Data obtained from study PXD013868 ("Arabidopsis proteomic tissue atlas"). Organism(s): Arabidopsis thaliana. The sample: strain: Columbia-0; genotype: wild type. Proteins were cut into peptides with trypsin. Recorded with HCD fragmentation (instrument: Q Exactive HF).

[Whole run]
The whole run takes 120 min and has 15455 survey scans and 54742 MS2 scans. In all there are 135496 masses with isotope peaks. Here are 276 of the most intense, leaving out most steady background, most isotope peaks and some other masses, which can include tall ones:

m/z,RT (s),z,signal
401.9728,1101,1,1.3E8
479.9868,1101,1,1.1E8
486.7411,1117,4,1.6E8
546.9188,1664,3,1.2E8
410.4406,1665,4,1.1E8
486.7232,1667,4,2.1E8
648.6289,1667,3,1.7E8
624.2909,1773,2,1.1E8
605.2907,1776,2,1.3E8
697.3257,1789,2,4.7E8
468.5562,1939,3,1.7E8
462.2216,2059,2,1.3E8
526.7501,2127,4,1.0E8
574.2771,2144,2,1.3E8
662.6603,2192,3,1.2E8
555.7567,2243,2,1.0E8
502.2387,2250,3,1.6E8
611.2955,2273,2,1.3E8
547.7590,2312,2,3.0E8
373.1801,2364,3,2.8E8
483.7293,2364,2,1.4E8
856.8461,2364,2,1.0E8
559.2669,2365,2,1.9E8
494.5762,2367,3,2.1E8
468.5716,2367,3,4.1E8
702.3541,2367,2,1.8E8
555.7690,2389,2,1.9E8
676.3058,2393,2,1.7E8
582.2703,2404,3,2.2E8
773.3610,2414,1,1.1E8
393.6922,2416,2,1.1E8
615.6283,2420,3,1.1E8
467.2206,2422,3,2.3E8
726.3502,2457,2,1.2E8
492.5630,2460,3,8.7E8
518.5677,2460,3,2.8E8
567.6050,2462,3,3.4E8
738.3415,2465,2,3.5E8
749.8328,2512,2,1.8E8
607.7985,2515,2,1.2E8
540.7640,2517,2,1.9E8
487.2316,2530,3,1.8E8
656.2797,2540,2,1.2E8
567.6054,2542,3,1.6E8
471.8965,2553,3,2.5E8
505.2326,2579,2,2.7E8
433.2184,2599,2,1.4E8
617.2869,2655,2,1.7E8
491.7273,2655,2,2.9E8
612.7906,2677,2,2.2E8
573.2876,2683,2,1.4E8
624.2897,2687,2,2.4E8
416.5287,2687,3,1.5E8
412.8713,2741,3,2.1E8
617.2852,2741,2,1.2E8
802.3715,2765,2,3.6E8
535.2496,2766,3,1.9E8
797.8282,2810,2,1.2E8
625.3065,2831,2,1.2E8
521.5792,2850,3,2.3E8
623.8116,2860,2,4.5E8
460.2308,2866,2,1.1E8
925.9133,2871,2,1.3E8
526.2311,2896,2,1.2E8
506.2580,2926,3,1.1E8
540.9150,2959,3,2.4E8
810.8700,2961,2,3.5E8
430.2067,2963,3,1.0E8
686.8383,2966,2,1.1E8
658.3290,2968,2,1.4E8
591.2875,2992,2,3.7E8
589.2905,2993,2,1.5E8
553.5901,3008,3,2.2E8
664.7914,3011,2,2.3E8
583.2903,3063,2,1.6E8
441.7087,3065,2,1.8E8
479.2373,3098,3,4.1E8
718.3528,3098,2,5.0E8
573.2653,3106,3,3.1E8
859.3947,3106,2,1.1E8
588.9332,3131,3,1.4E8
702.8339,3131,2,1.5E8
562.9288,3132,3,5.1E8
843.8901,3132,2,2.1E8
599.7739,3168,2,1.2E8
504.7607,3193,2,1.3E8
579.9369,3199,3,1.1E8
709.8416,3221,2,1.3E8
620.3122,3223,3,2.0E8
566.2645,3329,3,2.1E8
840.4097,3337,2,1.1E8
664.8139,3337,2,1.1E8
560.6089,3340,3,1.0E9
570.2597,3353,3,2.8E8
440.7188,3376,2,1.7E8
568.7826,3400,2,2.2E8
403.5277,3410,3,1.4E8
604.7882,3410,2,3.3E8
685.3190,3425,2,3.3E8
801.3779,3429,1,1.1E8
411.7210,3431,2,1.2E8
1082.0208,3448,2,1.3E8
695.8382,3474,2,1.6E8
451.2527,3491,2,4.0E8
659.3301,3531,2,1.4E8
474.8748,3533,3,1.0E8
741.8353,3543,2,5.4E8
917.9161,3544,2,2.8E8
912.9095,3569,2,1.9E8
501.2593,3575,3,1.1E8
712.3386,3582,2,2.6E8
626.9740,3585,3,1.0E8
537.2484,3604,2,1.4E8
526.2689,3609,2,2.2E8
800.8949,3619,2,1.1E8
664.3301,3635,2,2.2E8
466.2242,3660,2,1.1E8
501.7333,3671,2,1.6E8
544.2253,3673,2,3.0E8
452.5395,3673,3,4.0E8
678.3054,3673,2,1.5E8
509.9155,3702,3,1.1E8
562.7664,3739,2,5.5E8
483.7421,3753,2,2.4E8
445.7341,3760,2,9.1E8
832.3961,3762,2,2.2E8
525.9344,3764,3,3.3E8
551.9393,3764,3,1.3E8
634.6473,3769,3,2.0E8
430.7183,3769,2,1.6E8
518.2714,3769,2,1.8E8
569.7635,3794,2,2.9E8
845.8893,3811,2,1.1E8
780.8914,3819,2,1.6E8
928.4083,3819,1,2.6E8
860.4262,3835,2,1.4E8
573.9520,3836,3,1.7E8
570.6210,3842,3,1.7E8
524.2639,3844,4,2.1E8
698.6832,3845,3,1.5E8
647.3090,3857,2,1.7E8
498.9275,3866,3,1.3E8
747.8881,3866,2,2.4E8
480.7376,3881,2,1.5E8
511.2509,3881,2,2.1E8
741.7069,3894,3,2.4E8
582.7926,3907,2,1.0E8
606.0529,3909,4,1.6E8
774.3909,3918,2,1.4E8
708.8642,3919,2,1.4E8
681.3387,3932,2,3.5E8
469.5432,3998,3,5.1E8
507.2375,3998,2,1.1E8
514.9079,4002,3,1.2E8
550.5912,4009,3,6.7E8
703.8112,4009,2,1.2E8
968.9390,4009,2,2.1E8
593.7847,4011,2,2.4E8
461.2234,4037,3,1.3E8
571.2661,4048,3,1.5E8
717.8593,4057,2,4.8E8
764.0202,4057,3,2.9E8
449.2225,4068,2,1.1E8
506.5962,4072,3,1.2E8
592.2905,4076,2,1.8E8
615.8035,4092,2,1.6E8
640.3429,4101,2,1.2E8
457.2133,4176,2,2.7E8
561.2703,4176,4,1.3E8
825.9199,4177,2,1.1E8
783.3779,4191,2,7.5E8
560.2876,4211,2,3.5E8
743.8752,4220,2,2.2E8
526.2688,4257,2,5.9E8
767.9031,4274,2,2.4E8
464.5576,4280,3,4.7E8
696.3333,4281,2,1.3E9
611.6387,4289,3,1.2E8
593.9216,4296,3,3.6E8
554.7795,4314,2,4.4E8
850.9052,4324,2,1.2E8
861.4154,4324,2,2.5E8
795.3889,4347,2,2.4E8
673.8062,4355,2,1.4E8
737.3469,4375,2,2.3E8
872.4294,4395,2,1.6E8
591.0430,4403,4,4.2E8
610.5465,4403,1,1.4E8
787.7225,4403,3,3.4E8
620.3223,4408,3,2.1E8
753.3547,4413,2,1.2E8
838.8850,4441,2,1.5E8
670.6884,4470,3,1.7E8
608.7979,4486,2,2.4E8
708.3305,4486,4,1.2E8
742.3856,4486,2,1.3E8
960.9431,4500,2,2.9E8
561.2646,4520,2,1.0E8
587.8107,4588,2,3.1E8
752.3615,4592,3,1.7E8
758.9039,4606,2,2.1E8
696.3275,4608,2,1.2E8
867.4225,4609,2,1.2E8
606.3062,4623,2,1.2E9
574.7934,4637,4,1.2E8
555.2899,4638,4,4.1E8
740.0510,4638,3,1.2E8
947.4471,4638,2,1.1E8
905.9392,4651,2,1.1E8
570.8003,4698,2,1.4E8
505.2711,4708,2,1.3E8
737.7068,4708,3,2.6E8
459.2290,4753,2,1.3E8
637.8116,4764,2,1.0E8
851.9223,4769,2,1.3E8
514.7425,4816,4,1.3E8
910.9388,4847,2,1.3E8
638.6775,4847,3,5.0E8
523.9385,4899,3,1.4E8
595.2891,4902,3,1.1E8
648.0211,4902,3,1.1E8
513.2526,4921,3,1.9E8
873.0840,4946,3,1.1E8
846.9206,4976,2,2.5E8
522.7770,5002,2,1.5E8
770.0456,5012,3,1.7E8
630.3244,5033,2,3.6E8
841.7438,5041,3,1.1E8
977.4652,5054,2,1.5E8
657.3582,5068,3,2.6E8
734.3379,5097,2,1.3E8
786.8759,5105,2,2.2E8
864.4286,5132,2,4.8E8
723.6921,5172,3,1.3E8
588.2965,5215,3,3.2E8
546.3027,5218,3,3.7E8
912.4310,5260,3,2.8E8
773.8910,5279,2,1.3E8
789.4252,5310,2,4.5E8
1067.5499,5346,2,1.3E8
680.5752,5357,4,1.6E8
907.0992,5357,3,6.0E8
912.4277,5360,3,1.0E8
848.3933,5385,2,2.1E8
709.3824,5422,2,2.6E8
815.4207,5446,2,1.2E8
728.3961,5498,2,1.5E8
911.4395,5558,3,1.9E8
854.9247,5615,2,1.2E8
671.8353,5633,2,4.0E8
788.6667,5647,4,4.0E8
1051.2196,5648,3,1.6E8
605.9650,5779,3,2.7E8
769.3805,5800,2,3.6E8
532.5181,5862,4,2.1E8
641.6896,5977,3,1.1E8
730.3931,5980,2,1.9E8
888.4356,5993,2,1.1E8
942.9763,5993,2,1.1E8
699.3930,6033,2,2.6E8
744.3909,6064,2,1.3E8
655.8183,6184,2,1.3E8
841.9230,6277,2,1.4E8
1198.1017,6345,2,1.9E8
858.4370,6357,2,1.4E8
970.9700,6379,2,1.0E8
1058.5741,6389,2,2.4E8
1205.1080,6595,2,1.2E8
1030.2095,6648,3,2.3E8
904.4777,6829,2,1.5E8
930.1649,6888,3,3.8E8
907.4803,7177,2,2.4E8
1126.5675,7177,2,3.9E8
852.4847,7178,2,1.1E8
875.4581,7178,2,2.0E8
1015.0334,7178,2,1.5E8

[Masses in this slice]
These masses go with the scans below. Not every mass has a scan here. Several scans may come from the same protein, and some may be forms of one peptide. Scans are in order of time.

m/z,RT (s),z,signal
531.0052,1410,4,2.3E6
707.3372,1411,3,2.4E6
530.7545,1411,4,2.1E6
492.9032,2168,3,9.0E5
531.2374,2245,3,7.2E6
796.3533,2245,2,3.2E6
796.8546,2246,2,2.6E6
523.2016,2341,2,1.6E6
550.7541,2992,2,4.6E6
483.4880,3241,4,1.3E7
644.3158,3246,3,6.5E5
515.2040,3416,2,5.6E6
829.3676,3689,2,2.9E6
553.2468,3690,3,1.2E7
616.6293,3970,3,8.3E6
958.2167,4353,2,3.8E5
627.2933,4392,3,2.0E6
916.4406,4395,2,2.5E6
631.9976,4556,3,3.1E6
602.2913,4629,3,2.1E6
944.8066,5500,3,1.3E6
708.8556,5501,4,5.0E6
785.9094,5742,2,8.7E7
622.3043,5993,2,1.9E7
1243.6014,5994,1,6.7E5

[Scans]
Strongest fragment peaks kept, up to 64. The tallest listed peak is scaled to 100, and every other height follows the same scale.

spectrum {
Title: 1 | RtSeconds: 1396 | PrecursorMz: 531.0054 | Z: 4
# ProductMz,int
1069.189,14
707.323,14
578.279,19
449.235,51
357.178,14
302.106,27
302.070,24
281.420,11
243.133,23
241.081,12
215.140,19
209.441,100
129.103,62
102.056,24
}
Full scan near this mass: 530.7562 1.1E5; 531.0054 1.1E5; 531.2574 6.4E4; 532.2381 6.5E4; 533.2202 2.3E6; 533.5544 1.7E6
Leading candidate: IENLKGEKEGEGEEESSQK isolated at M+1
Est. probability: 0.90
Marked peaks:
* 449.24 = y(4)
* 578.28 = y(5) +E
* 707.32 = y(6) +E
* 243.13 = b(2) +IE
* 357.18 = b(3) +N
* 129.10 = y(1)-18
* 215.14 = a(2)
* 102.06 = imm E

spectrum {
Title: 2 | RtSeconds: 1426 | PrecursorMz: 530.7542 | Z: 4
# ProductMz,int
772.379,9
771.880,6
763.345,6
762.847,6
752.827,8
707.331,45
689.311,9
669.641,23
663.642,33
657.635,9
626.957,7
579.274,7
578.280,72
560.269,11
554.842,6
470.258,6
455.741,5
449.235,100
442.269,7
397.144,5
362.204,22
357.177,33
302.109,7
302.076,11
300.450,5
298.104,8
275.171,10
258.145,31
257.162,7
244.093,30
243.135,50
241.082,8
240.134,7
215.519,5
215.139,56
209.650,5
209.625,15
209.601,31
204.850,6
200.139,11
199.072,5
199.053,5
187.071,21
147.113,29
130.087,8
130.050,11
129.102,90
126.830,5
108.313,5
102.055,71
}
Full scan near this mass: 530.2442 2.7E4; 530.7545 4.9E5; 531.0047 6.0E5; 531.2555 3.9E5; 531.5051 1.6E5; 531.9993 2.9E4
Leading candidate: IENLKGEKEGEGEEESSQK
Est. probability: 0.99
Marked peaks:
* 147.11 = y(1) +K
* 275.17 = y(2) +Q
* 362.20 = y(3) +S
* 449.24 = y(4) +S
* 578.28 = y(5) +E
* 707.33 = y(6) +E
* 669.64 = y(18)^3+
* 243.14 = b(2) +IE
* 357.18 = b(3) +N
* 470.26 = b(4) +L
* 771.88 = b(14)^2+
* 129.10 = y(1)-18
* 130.09 = y(1)-17
* 257.16 = y(2)-18
* 258.15 = y(2)-17
* 560.27 = y(5)-18
* 689.31 = y(6)-18
* 752.83 = y(14)-18^2+
* 763.35 = b(14)-17^2+
* 215.14 = a(2)
* 442.27 = a(4)
* 187.07 = int(GE)
* 244.09 = int(EN)
* 102.06 = imm E
* 772.38 = b(14)^2+ M+1

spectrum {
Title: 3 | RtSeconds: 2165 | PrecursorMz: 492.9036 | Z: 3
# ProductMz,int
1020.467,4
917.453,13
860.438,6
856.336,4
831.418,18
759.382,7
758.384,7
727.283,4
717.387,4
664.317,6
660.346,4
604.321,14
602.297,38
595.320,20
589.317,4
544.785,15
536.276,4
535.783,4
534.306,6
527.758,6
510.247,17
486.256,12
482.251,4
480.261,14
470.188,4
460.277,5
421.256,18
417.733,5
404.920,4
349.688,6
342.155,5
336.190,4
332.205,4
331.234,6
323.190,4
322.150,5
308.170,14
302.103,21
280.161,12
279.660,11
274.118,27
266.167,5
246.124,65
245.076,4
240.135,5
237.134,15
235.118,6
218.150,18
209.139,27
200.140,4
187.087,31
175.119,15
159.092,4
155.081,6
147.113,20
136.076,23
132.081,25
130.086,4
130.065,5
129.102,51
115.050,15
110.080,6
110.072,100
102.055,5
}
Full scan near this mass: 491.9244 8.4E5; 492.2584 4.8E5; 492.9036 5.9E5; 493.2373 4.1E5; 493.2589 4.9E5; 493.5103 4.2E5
Leading candidate: SWDEKNQEEIAK
Est. probability: 0.99
Marked peaks:
* 147.11 = y(1) +K
* 218.15 = y(2) +A
* 331.23 = y(3) +I
* 460.28 = y(4) +E
* 589.32 = y(5) +E
* 717.39 = y(6) +Q
* 831.42 = y(7) +N
* 480.26 = y(8)^2+ +K
* 544.79 = y(9)^2+ +E
* 602.30 = y(10)^2+ +D
* 274.12 = b(2) +SW
* 129.10 = y(1)-18
* 130.09 = y(1)-17
* 200.14 = y(2)-18
* 535.78 = y(9)-18^2+
* 536.28 = y(9)-17^2+
* 246.12 = a(2)
* 102.06 = imm E
* 159.09 = imm W
Likely also present: HFGPAPGVPHSHSKPYVR, 4+, precursor 493.26. Ions: y(1) 175.12, b(3) 342.16, b(5) 510.25, y(4) 534.31, b(7) 664.32, b(9) 860.44

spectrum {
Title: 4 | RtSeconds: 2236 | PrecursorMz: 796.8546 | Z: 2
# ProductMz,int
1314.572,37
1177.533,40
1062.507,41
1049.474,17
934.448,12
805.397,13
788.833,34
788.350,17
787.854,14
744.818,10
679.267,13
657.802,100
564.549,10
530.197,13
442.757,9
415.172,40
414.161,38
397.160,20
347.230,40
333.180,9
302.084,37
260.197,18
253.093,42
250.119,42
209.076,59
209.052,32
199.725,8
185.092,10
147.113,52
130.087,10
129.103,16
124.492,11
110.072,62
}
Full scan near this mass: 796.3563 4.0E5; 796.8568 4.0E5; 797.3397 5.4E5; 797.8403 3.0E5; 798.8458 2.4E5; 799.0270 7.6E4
Leading candidate: NYHDGDDSNNLSIK isolated at M+1
Est. probability: 0.90
Marked peaks:
* 147.11 = y(1) +K
* 260.20 = y(2) +I
* 347.23 = y(3) +S
* 1062.51 = y(10)
* 1177.53 = y(11) +D
* 657.80 = y(12)^2+ +H
* 415.17 = b(3) +NYH
* 530.20 = b(4) +D
* 129.10 = y(1)-18
* 130.09 = y(1)-17
* 397.16 = b(3)-18
* 250.12 = a(2)
* 253.09 = int(HD)
* 110.07 = imm H

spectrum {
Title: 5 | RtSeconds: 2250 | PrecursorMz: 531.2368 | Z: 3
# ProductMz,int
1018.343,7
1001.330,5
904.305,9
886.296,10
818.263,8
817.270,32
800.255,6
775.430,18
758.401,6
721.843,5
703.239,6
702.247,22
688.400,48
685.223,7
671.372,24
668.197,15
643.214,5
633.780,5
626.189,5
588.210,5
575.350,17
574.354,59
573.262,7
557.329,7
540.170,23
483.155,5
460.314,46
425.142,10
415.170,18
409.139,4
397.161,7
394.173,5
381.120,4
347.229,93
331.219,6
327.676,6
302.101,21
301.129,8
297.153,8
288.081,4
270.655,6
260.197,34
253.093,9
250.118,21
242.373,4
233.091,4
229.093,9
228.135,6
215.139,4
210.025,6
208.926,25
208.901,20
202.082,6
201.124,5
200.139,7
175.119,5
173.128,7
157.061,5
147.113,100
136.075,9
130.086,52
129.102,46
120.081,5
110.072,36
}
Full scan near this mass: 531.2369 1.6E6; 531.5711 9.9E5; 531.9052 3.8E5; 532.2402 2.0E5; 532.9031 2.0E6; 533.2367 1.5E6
Leading candidate: NYHDGDDSNNLSIK
Est. probability: 0.99
Marked peaks:
* 147.11 = y(1) +K
* 260.20 = y(2) +I
* 347.23 = y(3) +S
* 460.31 = y(4) +L
* 574.35 = y(5) +N
* 688.40 = y(6) +N
* 775.43 = y(7) +S
* 415.17 = b(3) +NYH
* 702.25 = b(6) +DGD
* 817.27 = b(7) +D
* 409.14 = b(7)^2+
* 904.31 = b(8) +S
* 1018.34 = b(9) +N
* 129.10 = y(1)-18
* 130.09 = y(1)-17
* 557.33 = y(5)-17
* 671.37 = y(6)-17
* 758.40 = y(7)-17
* 397.16 = b(3)-18
* 685.22 = b(6)-17
* 800.26 = b(7)-17
* 886.30 = b(8)-18
* 1001.33 = b(9)-17
* 250.12 = a(2)
* 173.13 = int(LS-28)
* 200.14 = int(NL-28)
* 201.12 = int(LS)
* 202.08 = int(SN)
* 228.14 = int(NL)
* 229.09 = int(NN)
* 253.09 = int(HD)
* 288.08 = int(DGD)
* 301.13 = int(YH)
* 425.14 = int(HDGD)
* 110.07 = imm H
* 136.08 = imm Y

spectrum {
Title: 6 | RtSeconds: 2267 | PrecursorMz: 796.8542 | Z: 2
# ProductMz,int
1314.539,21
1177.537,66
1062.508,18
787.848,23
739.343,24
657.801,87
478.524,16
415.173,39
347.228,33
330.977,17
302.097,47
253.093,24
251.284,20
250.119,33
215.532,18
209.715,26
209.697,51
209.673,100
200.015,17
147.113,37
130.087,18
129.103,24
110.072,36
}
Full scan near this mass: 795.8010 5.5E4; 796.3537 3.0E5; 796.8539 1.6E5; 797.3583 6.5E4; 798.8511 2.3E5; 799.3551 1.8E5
Leading candidate: NYHDGDDSNNLSIK isolated at M+1
Est. probability: 0.90
Marked peaks:
* 147.11 = y(1) +K
* 347.23 = y(3) +SI
* 1062.51 = y(10)
* 1177.54 = y(11) +D
* 657.80 = y(12)^2+ +H
* 415.17 = b(3) +NYH
* 129.10 = y(1)-18
* 130.09 = y(1)-17
* 250.12 = a(2)
* 787.85 = parent-17^2+
* 253.09 = int(HD)
* 110.07 = imm H

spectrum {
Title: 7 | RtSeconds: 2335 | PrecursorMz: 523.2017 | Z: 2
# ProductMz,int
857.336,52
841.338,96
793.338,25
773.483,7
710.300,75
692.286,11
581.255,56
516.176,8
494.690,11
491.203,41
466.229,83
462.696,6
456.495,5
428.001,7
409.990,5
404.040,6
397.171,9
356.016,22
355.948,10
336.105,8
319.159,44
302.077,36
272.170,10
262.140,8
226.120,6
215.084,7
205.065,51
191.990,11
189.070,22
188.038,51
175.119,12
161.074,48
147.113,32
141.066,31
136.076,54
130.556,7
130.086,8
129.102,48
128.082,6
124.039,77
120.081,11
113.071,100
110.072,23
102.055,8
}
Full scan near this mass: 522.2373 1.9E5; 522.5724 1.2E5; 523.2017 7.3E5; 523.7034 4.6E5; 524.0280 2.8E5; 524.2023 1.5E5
Leading candidate: GM[Oxidation]MEDFGDK
Est. probability: 0.90
Could also be: GMM[Oxidation]EDFGDK (prob. 0.05)
The peaks do not settle the modification site.
Marked peaks (first sequence):
* 147.11 = y(1) +K
* 262.14 = y(2) +D
* 319.16 = y(3) +G
* 466.23 = y(4) +F
* 581.26 = y(5) +D
* 710.30 = y(6) +E
* 841.34 = y(7) +M
* 494.69 = y(8)^2+ +M[Oxidation]
* 205.07 = b(2) +GM[Oxidation]
* 336.11 = b(3) +M
* 129.10 = y(1)-18
* 130.09 = y(1)-17
* 692.29 = y(6)-18
* 462.70 = y(8)-64^2+
* 141.07 = b(2)-64
* 516.18 = b(5)-64
* 491.20 = parent-64^2+
* 102.06 = imm E
* 120.08 = imm F

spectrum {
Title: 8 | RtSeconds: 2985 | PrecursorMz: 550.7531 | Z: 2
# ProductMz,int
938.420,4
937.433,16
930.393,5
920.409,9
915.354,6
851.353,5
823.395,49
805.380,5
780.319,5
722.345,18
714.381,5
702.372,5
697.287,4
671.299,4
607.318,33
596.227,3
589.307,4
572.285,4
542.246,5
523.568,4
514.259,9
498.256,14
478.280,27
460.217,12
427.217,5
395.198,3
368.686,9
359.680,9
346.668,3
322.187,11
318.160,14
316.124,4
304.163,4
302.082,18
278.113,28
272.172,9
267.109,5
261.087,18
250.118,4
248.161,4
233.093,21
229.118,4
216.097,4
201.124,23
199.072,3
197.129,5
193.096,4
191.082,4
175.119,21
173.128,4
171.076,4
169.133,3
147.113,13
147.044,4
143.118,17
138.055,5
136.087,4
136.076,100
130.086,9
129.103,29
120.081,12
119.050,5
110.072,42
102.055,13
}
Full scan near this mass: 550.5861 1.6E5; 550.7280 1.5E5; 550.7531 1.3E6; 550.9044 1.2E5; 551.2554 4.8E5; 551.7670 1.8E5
Leading candidate: YNTDEGVFR
Est. probability: 0.99
Marked peaks:
* 175.12 = y(1) +R
* 322.19 = y(2) +F
* 478.28 = y(4) +GV
* 607.32 = y(5) +E
* 304.16 = y(5)^2+
* 722.35 = y(6) +D
* 823.40 = y(7) +T
* 937.43 = y(8) +N
* 278.11 = b(2) +YN
* 589.31 = y(5)-18
* 805.38 = y(7)-18
* 920.41 = y(8)-17
* 460.22 = y(8)-18^2+
* 261.09 = b(2)-17
* 250.12 = a(2)
* 542.25 = parent-17^2+
* 216.10 = int(NT)
* 102.06 = imm E
* 120.08 = imm F
* 136.08 = imm Y

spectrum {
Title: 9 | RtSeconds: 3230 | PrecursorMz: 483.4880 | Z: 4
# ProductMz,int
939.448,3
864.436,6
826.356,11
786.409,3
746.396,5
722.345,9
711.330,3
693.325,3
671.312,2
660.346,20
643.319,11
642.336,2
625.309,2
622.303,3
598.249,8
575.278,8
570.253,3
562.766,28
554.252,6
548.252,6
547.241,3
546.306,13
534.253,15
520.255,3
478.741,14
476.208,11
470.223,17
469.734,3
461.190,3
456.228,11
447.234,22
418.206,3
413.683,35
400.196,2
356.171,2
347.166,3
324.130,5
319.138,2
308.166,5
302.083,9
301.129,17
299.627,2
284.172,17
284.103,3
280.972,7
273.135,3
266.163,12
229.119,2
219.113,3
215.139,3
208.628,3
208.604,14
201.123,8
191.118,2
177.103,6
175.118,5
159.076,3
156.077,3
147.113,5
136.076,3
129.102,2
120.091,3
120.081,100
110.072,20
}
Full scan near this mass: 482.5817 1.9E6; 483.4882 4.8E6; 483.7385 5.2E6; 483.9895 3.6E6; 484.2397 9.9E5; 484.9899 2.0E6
Leading candidate: DAHHHIDIQGFNVYHK
Est. probability: 0.99
Marked peaks:
* 147.11 = y(1) +K
* 284.17 = y(2) +H
* 447.23 = y(3) +Y
* 546.31 = y(4) +V
* 660.35 = y(5) +N
* 864.44 = y(7) +GF
* 324.13 = b(3) +DAH
* 461.19 = b(4) +H
* 598.25 = b(5) +H
* 299.63 = b(5)^2+
* 711.33 = b(6) +I
* 356.17 = b(6)^2+
* 826.36 = b(7) +D
* 413.68 = b(7)^2+
* 939.45 = b(8) +I
* 470.22 = b(8)^2+
* 534.25 = b(9)^2+ +Q
* 562.77 = b(10)^2+ +G
* 693.33 = b(12)^2+ +FN
* 129.10 = y(1)-18
* 266.16 = y(2)-18
* 643.32 = y(5)-17
* 347.17 = b(6)-18^2+
* 554.25 = b(10)-17^2+
* 159.08 = a(2)
* 570.25 = a(5)
* 201.12 = int(ID-28)
* 229.12 = int(ID)
* 273.14 = int(YH-28)
* 301.13 = int(YH)
* 319.14 = int(GFN)
* 400.20 = int(VYH)
* 418.21 = int(GFNV)
* 110.07 = imm H
* 120.08 = imm F
* 136.08 = imm Y

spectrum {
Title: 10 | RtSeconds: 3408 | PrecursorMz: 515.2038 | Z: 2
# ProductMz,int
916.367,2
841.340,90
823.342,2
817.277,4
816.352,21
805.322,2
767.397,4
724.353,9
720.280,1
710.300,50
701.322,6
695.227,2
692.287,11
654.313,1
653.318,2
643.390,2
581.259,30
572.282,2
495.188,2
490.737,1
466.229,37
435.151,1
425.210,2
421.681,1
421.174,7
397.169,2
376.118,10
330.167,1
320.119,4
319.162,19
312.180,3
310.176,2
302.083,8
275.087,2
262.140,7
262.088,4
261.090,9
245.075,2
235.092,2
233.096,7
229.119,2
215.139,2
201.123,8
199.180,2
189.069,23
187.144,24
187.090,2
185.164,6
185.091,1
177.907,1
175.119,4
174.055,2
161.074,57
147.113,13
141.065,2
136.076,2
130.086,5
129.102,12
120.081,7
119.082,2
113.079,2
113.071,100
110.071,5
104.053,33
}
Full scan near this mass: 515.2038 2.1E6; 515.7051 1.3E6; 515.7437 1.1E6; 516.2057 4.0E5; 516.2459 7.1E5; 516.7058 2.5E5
Relative to scan 7, this peptide measures about 16.00 Da lighter. The peaks in common include scan 7's y(1), y(2), y(3), y(4), y(5), y(6) and y(7). Moved by the same mass: scan 7's b(2) to 189.07.
Leading candidate: GMMEDFGDK
Est. probability: 0.99
Marked peaks:
* 147.11 = y(1) +K
* 262.14 = y(2) +D
* 319.16 = y(3) +G
* 466.23 = y(4) +F
* 581.26 = y(5) +D
* 710.30 = y(6) +E
* 841.34 = y(7) +M
* 421.17 = y(7)^2+
* 189.07 = b(2) +GM
* 129.10 = y(1)-18
* 130.09 = y(1)-17
* 692.29 = y(6)-18
* 161.07 = a(2)
* 233.10 = int(ME-28)
* 245.08 = int(ED)
* 261.09 = int(ME)
* 376.12 = int(MED)
* 435.15 = int(DFGD)
* 104.05 = imm M
* 120.08 = imm F

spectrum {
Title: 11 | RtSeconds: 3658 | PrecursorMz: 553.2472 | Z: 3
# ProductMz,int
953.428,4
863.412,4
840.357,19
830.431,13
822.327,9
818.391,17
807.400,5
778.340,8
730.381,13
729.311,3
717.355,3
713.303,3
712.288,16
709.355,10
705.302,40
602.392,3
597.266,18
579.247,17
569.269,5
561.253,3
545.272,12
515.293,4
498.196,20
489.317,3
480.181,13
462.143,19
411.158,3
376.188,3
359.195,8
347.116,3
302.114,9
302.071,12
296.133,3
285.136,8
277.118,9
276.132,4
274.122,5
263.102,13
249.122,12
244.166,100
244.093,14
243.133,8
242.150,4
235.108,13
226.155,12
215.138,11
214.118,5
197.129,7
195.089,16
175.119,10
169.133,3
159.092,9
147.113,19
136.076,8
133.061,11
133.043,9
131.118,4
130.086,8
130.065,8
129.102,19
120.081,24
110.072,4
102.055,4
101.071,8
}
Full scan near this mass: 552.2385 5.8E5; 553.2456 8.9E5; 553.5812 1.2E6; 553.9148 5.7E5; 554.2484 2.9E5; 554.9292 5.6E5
Leading candidate: GHTDSVDQLC[Carbamidomethyl]WDPK
Est. probability: 0.99
Marked peaks:
* 147.11 = y(1) +K
* 244.17 = y(2) +P
* 359.20 = y(3) +D
* 545.27 = y(4) +W
* 705.30 = y(5) +C[Carbamidomethyl]
* 818.39 = y(6) +L
* 195.09 = b(2) +GH
* 296.13 = b(3) +T
* 411.16 = b(4) +D
* 498.20 = b(5) +S
* 597.27 = b(6) +V
* 712.29 = b(7) +D
* 840.36 = b(8) +Q
* 953.43 = b(9) +L
* 129.10 = y(1)-18
* 130.09 = y(1)-17
* 226.16 = y(2)-18
* 480.18 = b(5)-18
* 579.25 = b(6)-18
* 822.33 = b(8)-18
* 569.27 = a(6)
* 242.15 = int(QL)
* 244.09 = int(DQ)
* 274.12 = int(LC[Carbamidomethyl])
* 302.11 = int(WD)
* 347.12 = int(C[Carbamidomethyl]W)
* 462.14 = int(C[Carbamidomethyl]WD)
* 101.07 = imm Q
* 110.07 = imm H
* 133.04 = imm C(cam)
* 159.09 = imm W

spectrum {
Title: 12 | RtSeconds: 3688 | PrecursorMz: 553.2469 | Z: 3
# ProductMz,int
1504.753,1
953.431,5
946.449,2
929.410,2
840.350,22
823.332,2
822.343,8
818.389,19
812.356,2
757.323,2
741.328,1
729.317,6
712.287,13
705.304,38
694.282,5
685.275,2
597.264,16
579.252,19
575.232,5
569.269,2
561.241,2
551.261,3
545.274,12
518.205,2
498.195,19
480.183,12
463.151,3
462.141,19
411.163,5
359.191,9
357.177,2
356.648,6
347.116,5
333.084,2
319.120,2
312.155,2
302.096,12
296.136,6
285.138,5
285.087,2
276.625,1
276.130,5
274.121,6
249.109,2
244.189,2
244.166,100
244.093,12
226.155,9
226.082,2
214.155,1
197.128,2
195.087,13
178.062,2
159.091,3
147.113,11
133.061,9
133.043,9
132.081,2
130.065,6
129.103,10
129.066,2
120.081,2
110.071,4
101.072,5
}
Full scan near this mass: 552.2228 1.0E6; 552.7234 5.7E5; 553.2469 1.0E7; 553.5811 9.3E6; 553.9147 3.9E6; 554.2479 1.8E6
The same precursor as scan 11. Recurring here: scan 11's b(8), b(9), y(1), y(2), y(3), y(4), y(5) and y(6).
Leading candidate: GHTDSVDQLC[Carbamidomethyl]WDPK
Est. probability: 0.99
Marked peaks:
* 147.11 = y(1) +K
* 244.17 = y(2) +P
* 359.19 = y(3) +D
* 545.27 = y(4) +W
* 705.30 = y(5) +C[Carbamidomethyl]
* 818.39 = y(6) +L
* 946.45 = y(7) +Q
* 195.09 = b(2) +GH
* 296.14 = b(3) +T
* 411.16 = b(4) +D
* 498.20 = b(5) +S
* 597.26 = b(6) +V
* 712.29 = b(7) +D
* 356.65 = b(7)^2+
* 840.35 = b(8) +Q
* 953.43 = b(9) +L
* 129.10 = y(1)-18
* 226.16 = y(2)-18
* 929.41 = y(7)-17
* 480.18 = b(5)-18
* 579.25 = b(6)-18
* 694.28 = b(7)-18
* 822.34 = b(8)-18
* 823.33 = b(8)-17
* 569.27 = a(6)
* 812.36 = a(8)
* 244.09 = int(DQ)
* 274.12 = int(LC[Carbamidomethyl])
* 319.12 = int(C[Carbamidomethyl]W-28)
* 347.12 = int(C[Carbamidomethyl]W)
* 357.18 = int(DQL)
* 462.14 = int(C[Carbamidomethyl]WD)
* 575.23 = int(LC[Carbamidomethyl]WD)
* 101.07 = imm Q
* 110.07 = imm H
* 133.04 = imm C(cam)
* 159.09 = imm W

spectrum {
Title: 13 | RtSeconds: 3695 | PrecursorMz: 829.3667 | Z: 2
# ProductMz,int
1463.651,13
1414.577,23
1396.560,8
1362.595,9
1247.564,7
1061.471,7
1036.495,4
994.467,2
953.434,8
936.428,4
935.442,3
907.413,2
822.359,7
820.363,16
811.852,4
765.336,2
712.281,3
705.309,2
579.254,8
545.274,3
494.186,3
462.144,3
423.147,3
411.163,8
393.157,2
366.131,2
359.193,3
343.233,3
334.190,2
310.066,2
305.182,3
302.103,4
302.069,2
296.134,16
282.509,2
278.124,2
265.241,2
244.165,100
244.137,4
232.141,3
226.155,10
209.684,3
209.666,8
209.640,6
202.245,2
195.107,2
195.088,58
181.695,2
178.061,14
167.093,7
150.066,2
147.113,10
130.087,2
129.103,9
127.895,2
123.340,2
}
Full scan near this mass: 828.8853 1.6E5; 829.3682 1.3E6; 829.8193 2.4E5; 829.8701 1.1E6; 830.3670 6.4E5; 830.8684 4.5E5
The same neutral mass as scan 12, in a different charge state and at about the same time. Recurring here: scan 12's b(4), b(7), b(9), y(1), y(2), y(3), y(4) and y(5).
Leading candidate: GHTDSVDQLC[Carbamidomethyl]WDPK
Est. probability: 0.99
Marked peaks:
* 147.11 = y(1) +K
* 244.17 = y(2) +P
* 359.19 = y(3) +D
* 545.27 = y(4) +W
* 705.31 = y(5) +C[Carbamidomethyl]
* 1061.47 = y(8) +DQL
* 1247.56 = y(10) +SV
* 1362.60 = y(11) +D
* 1463.65 = y(12) +T
* 195.09 = b(2) +GH
* 296.13 = b(3) +T
* 411.16 = b(4) +D
* 712.28 = b(7) +SVD
* 953.43 = b(9) +QL
* 1414.58 = b(12) +C[Carbamidomethyl]WD
* 129.10 = y(1)-18
* 130.09 = y(1)-17
* 226.16 = y(2)-18
* 278.12 = b(3)-18
* 393.16 = b(4)-18
* 579.25 = b(6)-18
* 1396.56 = b(12)-18
* 167.09 = a(2)
* 820.36 = parent-18^2+
* 462.14 = int(C[Carbamidomethyl]WD)

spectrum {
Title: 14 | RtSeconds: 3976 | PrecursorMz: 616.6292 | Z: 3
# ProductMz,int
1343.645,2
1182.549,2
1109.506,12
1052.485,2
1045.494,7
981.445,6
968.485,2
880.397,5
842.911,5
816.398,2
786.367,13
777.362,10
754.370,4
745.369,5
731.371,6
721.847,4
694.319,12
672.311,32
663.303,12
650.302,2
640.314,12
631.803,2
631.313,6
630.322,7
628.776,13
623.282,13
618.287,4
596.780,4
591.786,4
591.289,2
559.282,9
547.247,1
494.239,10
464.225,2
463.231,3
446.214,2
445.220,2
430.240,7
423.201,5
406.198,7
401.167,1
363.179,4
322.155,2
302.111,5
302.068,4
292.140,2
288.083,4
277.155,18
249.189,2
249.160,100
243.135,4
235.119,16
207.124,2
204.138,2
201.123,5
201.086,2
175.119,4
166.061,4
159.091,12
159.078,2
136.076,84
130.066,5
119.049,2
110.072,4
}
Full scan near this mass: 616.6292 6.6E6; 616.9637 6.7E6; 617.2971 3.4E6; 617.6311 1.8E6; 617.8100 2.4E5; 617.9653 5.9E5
Leading candidate: YIEVPHGATWAEATM[Oxidation]R
Est. probability: 0.99
Marked peaks:
* 175.12 = y(1) +R
* 322.16 = y(2) +M[Oxidation]
* 423.20 = y(3) +T
* 494.24 = y(4) +A
* 623.28 = y(5) +E
* 694.32 = y(6) +A
* 880.40 = y(7) +W
* 981.45 = y(8) +T
* 1052.49 = y(9) +A
* 1109.51 = y(10) +G
* 672.31 = y(12)^2+ +PH
* 721.85 = y(13)^2+ +V
* 786.37 = y(14)^2+ +E
* 842.91 = y(15)^2+ +I
* 277.16 = b(2) +YI
* 406.20 = b(3) +E
* 968.49 = b(9)
* 430.24 = y(4)-64
* 559.28 = y(5)-64
* 630.32 = y(6)-64
* 816.40 = y(7)-64
* 640.31 = y(12)-64^2+
* 663.30 = y(12)-18^2+
* 754.37 = y(14)-64^2+
* 777.36 = y(14)-18^2+
* 249.16 = a(2)
* 201.09 = int(AE)
* 207.12 = int(PH-28)
* 235.12 = int(PH)
* 243.14 = int(IE)
* 292.14 = int(PHG)
* 363.18 = int(PHGA)
* 463.23 = int(EVPH)
* 464.23 = int(PHGAT)
* 650.30 = int(PHGATW)
* 110.07 = imm H
* 136.08 = imm Y
* 159.09 = imm W

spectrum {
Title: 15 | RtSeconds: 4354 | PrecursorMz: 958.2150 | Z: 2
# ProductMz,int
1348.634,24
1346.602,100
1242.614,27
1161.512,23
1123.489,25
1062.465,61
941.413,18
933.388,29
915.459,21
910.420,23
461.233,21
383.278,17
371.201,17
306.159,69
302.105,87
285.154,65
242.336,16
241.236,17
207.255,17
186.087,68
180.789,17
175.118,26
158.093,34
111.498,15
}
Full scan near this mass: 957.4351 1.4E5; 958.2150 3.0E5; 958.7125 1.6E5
Leading candidate: unassigned

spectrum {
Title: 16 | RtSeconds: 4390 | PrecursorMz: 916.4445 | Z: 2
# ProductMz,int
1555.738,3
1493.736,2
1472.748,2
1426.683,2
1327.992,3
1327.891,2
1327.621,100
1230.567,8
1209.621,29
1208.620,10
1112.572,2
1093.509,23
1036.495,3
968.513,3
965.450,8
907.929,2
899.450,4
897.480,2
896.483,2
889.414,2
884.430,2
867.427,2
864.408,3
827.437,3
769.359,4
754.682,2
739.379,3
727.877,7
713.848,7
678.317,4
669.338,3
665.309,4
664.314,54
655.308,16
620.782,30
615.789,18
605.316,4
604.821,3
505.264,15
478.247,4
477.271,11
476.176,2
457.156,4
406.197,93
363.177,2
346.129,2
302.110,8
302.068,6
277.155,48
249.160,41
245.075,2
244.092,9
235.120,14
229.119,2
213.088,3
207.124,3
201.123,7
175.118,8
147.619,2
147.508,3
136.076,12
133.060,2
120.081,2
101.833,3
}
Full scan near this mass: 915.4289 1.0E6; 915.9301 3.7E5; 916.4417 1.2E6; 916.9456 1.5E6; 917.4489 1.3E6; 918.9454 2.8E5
Relative to scan 14, this peptide measures about 15.99 Da lighter. Recurring here: scan 14's b(2), b(3) and y(1). Moved by the same mass: that scan's y(4) to 478.25, y(6) to 678.32, y(7) to 864.41, y(8) to 965.45, y(9) to 1036.50.
Leading candidate: YIEVPHGATWAEATMR
Est. probability: 0.99
Marked peaks:
* 175.12 = y(1) +R
* 478.25 = y(4) +ATM
* 678.32 = y(6) +AE
* 864.41 = y(7) +W
* 965.45 = y(8) +T
* 1036.50 = y(9) +A
* 1093.51 = y(10) +G
* 1230.57 = y(11) +H
* 615.79 = y(11)^2+
* 1327.62 = y(12) +P
* 664.31 = y(12)^2+
* 1426.68 = y(13) +V
* 713.85 = y(13)^2+
* 1555.74 = y(14) +E
* 277.16 = b(2) +YI
* 406.20 = b(3) +E
* 505.26 = b(4) +V
* 739.38 = b(6) +PH
* 867.43 = b(8) +GA
* 655.31 = y(12)-18^2+
* 769.36 = y(14)-18^2+
* 249.16 = a(2)
* 477.27 = a(4)
* 907.93 = parent-17^2+
* 201.12 = int(EV-28)
* 207.12 = int(PH-28)
* 229.12 = int(EV)
* 235.12 = int(PH)
* 363.18 = int(PHGA)
* 136.08 = imm Y

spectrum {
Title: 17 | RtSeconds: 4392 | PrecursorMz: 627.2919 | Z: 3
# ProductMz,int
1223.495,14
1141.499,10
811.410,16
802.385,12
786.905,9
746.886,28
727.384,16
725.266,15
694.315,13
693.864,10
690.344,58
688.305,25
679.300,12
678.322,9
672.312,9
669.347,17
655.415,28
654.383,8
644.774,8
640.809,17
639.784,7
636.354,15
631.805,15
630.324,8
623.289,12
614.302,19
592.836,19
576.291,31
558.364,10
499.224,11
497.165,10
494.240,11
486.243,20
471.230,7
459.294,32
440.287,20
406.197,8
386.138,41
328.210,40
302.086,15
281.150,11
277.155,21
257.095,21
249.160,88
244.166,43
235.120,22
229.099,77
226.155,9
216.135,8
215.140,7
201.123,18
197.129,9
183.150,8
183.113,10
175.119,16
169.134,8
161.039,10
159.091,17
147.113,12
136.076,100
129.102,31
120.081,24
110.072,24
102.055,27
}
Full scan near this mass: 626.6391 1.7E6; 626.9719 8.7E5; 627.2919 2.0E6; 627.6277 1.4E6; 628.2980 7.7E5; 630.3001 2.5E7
Relative to scan 14, the neutral mass is about 31.99 Da heavier. Shared peaks include scan 14's b(2), b(3), y(1), y(4), y(5) and y(6). Shifted by that mass, divided by the ion's charge: scan 14's y(10) to 1141.50, y(12)^2+ to 688.31.
Leading candidate: YIEVPHGATW[Dioxidation]AEATM[Oxidation]R
Est. probability: 0.70
Could also be: something else (prob. 0.30)
Marked peaks:
* 175.12 = y(1) +R
* 494.24 = y(4) +ATM[Oxidation]
* 623.29 = y(5) +E
* 694.32 = y(6) +A
* 1141.50 = y(10)
* 639.78 = y(11)^2+ +H
* 688.31 = y(12)^2+ +P
* 277.16 = b(2) +YI
* 406.20 = b(3) +E
* 630.32 = y(6)-64
* 679.30 = y(12)-18^2+
* 249.16 = a(2)
* 102.06 = imm E
* 110.07 = imm H
* 136.08 = imm Y
* 159.09 = imm W

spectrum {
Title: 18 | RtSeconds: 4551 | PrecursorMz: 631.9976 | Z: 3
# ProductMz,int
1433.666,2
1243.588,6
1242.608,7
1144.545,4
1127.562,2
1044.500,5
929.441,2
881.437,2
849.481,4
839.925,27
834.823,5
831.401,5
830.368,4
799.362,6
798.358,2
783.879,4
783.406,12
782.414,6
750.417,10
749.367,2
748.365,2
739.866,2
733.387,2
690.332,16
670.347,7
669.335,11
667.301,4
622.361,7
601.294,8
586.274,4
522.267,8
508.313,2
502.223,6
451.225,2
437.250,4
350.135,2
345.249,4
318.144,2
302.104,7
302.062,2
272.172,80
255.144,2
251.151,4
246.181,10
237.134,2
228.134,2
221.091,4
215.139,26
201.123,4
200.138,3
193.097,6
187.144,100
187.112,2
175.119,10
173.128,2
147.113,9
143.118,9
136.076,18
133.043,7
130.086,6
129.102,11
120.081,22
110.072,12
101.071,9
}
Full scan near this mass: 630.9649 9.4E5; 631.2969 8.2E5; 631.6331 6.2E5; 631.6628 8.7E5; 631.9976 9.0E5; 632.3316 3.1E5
Leading candidate: TLLSVHDDYVQNYVVK isolated at M+1
Est. probability: 0.99
Marked peaks:
* 147.11 = y(1) +K
* 246.18 = y(2) +V
* 345.25 = y(3) +V
* 173.13 = y(3)^2+
* 508.31 = y(4) +Y
* 622.36 = y(5) +N
* 750.42 = y(6) +Q
* 849.48 = y(7) +V
* 1242.61 = y(10) +DDY
* 690.33 = y(11)^2+ +H
* 739.87 = y(12)^2+ +V
* 839.93 = y(14)^2+ +LS
* 215.14 = b(2) +TL
* 881.44 = b(8)
* 1044.50 = b(9) +Y
* 129.10 = y(1)-18
* 130.09 = y(1)-17
* 733.39 = y(6)-17
* 187.14 = a(2)
* 200.14 = int(VQ-28)
* 201.12 = int(LS)
* 228.13 = int(VQ)
* 237.13 = int(VH)
* 437.25 = int(LSVH)
* 101.07 = imm Q
* 110.07 = imm H
* 136.08 = imm Y

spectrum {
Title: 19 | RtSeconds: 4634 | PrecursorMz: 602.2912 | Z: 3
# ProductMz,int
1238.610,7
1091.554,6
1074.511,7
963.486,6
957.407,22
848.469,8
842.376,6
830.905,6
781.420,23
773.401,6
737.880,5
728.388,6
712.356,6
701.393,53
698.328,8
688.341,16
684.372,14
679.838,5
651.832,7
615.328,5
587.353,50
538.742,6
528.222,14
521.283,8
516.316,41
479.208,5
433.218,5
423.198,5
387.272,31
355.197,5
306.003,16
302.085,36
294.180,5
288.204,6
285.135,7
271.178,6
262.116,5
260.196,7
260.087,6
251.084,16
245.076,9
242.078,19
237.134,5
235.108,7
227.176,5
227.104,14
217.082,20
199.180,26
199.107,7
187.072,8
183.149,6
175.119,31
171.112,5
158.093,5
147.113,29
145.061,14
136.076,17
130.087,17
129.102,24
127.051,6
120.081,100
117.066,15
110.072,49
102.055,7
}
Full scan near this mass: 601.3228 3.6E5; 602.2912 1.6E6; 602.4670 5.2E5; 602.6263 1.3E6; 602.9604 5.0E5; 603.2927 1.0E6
Leading candidate: GSDAVHFQDFNAEVLR
Est. probability: 0.99
Marked peaks:
* 175.12 = y(1) +R
* 288.20 = y(2) +L
* 387.27 = y(3) +V
* 516.32 = y(4) +E
* 587.35 = y(5) +A
* 294.18 = y(5)^2+
* 701.39 = y(6) +N
* 848.47 = y(7) +F
* 963.49 = y(8) +D
* 1091.55 = y(9) +Q
* 1238.61 = y(10) +F
* 688.34 = y(11)^2+ +H
* 737.88 = y(12)^2+ +V
* 773.40 = y(13)^2+ +A
* 830.91 = y(14)^2+ +D
* 145.06 = b(2) +GS
* 260.09 = b(3) +D
* 842.38 = b(8)
* 957.41 = b(9) +D
* 479.21 = b(9)^2+
* 158.09 = y(1)-17
* 271.18 = y(2)-17
* 684.37 = y(6)-17
* 1074.51 = y(9)-17
* 679.84 = y(11)-17^2+
* 127.05 = b(2)-18
* 242.08 = b(3)-18
* 117.07 = a(2)
* 171.11 = int(AV)
* 187.07 = int(DA)
* 237.13 = int(VH)
* 262.12 = int(FN)
* 285.14 = int(HF)
* 423.20 = int(DAVH)
* 528.22 = int(HFQD)
* 102.06 = imm E
* 110.07 = imm H
* 120.08 = imm F

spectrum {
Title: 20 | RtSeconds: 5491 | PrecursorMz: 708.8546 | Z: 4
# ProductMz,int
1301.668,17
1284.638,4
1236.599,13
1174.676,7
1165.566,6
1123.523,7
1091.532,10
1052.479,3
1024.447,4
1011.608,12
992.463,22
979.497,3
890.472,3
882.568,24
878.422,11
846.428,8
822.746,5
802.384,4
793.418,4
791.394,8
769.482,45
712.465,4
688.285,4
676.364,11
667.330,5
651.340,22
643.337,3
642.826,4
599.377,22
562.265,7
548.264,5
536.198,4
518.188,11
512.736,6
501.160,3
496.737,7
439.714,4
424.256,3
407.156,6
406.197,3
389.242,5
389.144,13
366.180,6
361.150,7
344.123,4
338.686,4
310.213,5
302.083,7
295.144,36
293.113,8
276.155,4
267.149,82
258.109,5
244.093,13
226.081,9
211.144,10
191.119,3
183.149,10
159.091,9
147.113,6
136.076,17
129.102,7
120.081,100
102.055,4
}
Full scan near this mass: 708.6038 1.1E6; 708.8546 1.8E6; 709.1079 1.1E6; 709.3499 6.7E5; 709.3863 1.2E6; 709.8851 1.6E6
Leading candidate: FFAGEWSEVHQVLPLVNSDGETNKK isolated at M+1
Est. probability: 0.90
Marked peaks:
* 147.11 = y(1) +K
* 676.36 = y(6)
* 338.69 = y(6)^2+
* 791.39 = y(7) +D
* 878.42 = y(8) +S
* 439.71 = y(8)^2+
* 992.46 = y(9) +N
* 496.74 = y(9)^2+
* 1091.53 = y(10) +V
* 1301.67 = y(12) +PL
* 651.34 = y(12)^2+
* 822.75 = y(22)^3+
* 846.43 = y(23)^3+ +A
* 295.14 = b(2) +FF
* 366.18 = b(3) +A
* 129.10 = y(1)-18
* 1284.64 = y(12)-17
* 642.83 = y(12)-17^2+
* 267.15 = a(2)
* 183.15 = int(LP-28)
* 211.14 = int(LP)
* 258.11 = int(AGE)
* 310.21 = int(VLP)
* 424.26 = int(PLVN)
* 102.06 = imm E
* 120.08 = imm F
* 159.09 = imm W
Likely also present: ENYELGLPIIEK, 2+, precursor 709.38. Ions: b(2) 244.09, y(2) 276.16, y(3) 389.24, b(3) 407.16, b(4) 536.20, y(5) 599.38, y(6) 712.47, y(7) 769.48, y(8) 882.57, y(9) 1011.61, y(10) 1174.68

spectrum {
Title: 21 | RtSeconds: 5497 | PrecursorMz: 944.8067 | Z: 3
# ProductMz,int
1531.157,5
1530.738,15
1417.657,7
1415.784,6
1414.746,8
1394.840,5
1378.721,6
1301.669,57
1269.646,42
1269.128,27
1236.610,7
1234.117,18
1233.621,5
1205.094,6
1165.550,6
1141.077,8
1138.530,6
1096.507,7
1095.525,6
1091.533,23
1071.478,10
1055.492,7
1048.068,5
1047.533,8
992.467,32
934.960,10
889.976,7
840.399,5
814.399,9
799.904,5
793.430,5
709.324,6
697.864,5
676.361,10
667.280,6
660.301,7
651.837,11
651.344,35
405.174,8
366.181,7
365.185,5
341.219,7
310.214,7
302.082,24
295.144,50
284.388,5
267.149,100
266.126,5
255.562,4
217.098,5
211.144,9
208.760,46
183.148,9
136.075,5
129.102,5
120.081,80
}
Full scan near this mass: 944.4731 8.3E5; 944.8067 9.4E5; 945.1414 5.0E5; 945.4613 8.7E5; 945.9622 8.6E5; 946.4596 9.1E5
Leading candidate: FFAGEWSEVHQVLPLVNSDGETNKK isolated at M+1
Est. probability: 0.90
Marked peaks:
* 676.36 = y(6)
* 992.47 = y(9) +NSD
* 1091.53 = y(10) +V
* 1301.67 = y(12) +PL
* 651.34 = y(12)^2+
* 1414.75 = y(13) +L
* 889.98 = y(16)^2+ +HQV
* 1047.53 = y(19)^2+ +SEV
* 1205.09 = y(21)^2+ +EW
* 1233.62 = y(22)^2+ +G
* 1269.13 = y(23)^2+ +A
* 295.14 = b(2) +FF
* 366.18 = b(3) +A
* 1417.66 = b(12)
* 709.32 = b(12)^2+
* 1530.74 = b(13) +L
* 814.40 = b(14)^2+ +P
* 129.10 = y(1)-18
* 267.15 = a(2)
* 183.15 = int(LP-28)
* 211.14 = int(LP)
* 266.13 = int(HQ)
* 310.21 = int(VLP)
* 341.22 = int(QVL)
* 405.17 = int(FAGE)
* 120.08 = imm F
* 1234.12 = y(22)^2+ M+1

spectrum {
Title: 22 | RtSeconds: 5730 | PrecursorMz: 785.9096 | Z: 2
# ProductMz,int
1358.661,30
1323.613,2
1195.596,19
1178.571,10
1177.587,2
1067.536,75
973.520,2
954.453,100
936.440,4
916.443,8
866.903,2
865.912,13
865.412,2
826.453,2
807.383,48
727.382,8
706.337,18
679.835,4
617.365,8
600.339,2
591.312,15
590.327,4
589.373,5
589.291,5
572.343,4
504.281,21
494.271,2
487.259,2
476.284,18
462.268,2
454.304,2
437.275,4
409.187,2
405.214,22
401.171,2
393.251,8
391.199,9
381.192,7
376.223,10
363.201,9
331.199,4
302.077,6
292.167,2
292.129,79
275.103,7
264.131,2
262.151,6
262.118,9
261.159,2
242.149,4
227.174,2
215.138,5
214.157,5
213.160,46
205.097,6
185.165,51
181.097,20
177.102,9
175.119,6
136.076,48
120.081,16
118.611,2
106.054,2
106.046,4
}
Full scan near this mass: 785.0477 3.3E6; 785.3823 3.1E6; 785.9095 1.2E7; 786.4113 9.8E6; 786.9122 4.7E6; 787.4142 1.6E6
Leading candidate: LVYQLFTDDLTSR
Est. probability: 0.99
Marked peaks:
* 175.12 = y(1) +R
* 262.15 = y(2) +S
* 363.20 = y(3) +T
* 476.28 = y(4) +L
* 591.31 = y(5) +D
* 706.34 = y(6) +D
* 807.38 = y(7) +T
* 954.45 = y(8) +F
* 1067.54 = y(9) +L
* 1195.60 = y(10) +Q
* 1358.66 = y(11) +Y
* 679.84 = y(11)^2+
* 213.16 = b(2) +LV
* 376.22 = b(3) +Y
* 504.28 = b(4) +Q
* 617.37 = b(5) +L
* 936.44 = y(8)-18
* 1177.59 = y(10)-18
* 1178.57 = y(10)-17
* 589.29 = y(10)-18^2+
* 487.26 = b(4)-17
* 600.34 = b(5)-17
* 185.17 = a(2)
* 589.37 = a(5)
* 214.16 = int(QL-28)
* 215.14 = int(LT)
* 242.15 = int(QL)
* 261.16 = int(LF)
* 292.13 = int(YQ)
* 391.20 = int(VYQ)
* 405.21 = int(YQL)
* 120.08 = imm F
* 136.08 = imm Y

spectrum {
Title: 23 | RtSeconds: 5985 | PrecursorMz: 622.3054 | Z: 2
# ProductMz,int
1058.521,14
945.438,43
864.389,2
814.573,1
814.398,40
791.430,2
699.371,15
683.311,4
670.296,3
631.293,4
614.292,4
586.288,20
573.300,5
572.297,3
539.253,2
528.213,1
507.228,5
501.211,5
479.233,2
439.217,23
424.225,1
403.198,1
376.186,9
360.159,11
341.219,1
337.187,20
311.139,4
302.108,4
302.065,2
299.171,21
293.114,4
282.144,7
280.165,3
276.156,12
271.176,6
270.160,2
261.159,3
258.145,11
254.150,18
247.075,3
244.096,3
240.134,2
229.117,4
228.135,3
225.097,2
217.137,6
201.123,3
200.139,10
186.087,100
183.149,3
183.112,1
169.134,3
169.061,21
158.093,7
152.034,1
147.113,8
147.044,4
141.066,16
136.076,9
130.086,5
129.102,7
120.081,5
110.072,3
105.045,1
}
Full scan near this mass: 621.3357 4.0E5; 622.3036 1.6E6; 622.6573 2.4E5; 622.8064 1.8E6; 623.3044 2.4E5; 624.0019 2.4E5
Leading candidate: ANIMDIFYEK
Est. probability: 0.99
Marked peaks:
* 147.11 = y(1) +K
* 276.16 = y(2) +E
* 439.22 = y(3) +Y
* 586.29 = y(4) +F
* 699.37 = y(5) +I
* 814.40 = y(6) +D
* 945.44 = y(7) +M
* 1058.52 = y(8) +I
* 186.09 = b(2) +AN
* 299.17 = b(3) +I
* 129.10 = y(1)-18
* 130.09 = y(1)-17
* 258.15 = y(2)-18
* 169.06 = b(2)-17
* 282.14 = b(3)-17
* 528.21 = b(5)-17
* 158.09 = a(2)
* 271.18 = a(3)
* 200.14 = int(NI-28)
* 201.12 = int(DI-28)
* 228.14 = int(NI)
* 229.12 = int(DI)
* 247.08 = int(MD)
* 261.16 = int(IF)
* 293.11 = int(YE)
* 311.14 = int(FY)
* 360.16 = int(IMD)
* 376.19 = int(DIF)
* 424.23 = int(IFY)
* 507.23 = int(MDIF)
* 539.25 = int(DIFY)
* 120.08 = imm F
* 136.08 = imm Y

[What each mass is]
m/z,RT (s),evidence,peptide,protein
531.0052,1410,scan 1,IENLKGEKEGEGEEESSQK isolated at M+1,TPP2
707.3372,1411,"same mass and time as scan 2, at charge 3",IENLKGEKEGEGEEESSQK,TPP2
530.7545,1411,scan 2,IENLKGEKEGEGEEESSQK,TPP2
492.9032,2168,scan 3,SWDEKNQEEIAK,TPP2
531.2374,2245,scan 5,NYHDGDDSNNLSIK,MORC5
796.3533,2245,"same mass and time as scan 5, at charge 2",NYHDGDDSNNLSIK,MORC5
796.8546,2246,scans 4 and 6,NYHDGDDSNNLSIK isolated at M+1,MORC5
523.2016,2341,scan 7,GM[Oxidation]MEDFGDK (site uncertain),SMEK1
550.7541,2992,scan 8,YNTDEGVFR,THO3
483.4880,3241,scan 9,DAHHHIDIQGFNVYHK,MORC5
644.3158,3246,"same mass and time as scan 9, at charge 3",DAHHHIDIQGFNVYHK,MORC5
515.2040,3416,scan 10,GMMEDFGDK,SMEK1
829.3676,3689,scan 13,GHTDSVDQLC[Carbamidomethyl]WDPK,THO3
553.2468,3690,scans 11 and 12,GHTDSVDQLC[Carbamidomethyl]WDPK,THO3
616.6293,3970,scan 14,YIEVPHGATWAEATM[Oxidation]R,TPP2
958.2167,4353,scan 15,unknown,-
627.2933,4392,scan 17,YIEVPHGATW[Dioxidation]AEATM[Oxidation]R (uncertain),"TPP2, if the peptide is right"
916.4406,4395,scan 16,YIEVPHGATWAEATMR,TPP2
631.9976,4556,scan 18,TLLSVHDDYVQNYVVK isolated at M+1,SMEK1
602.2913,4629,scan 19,GSDAVHFQDFNAEVLR,protein-histidine N-methyltransferase (A0A7G2F043)
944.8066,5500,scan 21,FFAGEWSEVHQVLPLVNSDGETNKK isolated at M+1,-
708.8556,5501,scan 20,FFAGEWSEVHQVLPLVNSDGETNKK isolated at M+1,-
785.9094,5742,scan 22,LVYQLFTDDLTSR,TPP2
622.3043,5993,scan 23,ANIMDIFYEK,SMEK1
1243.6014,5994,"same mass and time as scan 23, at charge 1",ANIMDIFYEK,SMEK1

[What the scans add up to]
- Scans 1, 2, 3, 14, 16 and 22: 4 peptides of Tripeptidyl-peptidase 2 (TPP2, F4JVN6). These scans cover residues 218-230, 238-249, 781-796 and 1270-1288 of its 1380 residues. Scan 17 may belong here too.
- Scans 4, 5, 6 and 9: 2 peptides of Protein MICRORCHIDIA 5 (MORC5, F4K2G3). These scans cover residues 29-42 and 418-433 of its 708 residues.
- Scans 7, 10, 18 and 23: 3 peptides of Binding protein (SMEK1, F4JC31). These scans cover residues 435-443, 468-477 and 564-579 of its 886 residues.
- Scans 8, 11, 12 and 13: 2 peptides of THO complex subunit 3 (THO3, Q9FKT5). These scans cover residues 64-77 and 300-308 of its 315 residues.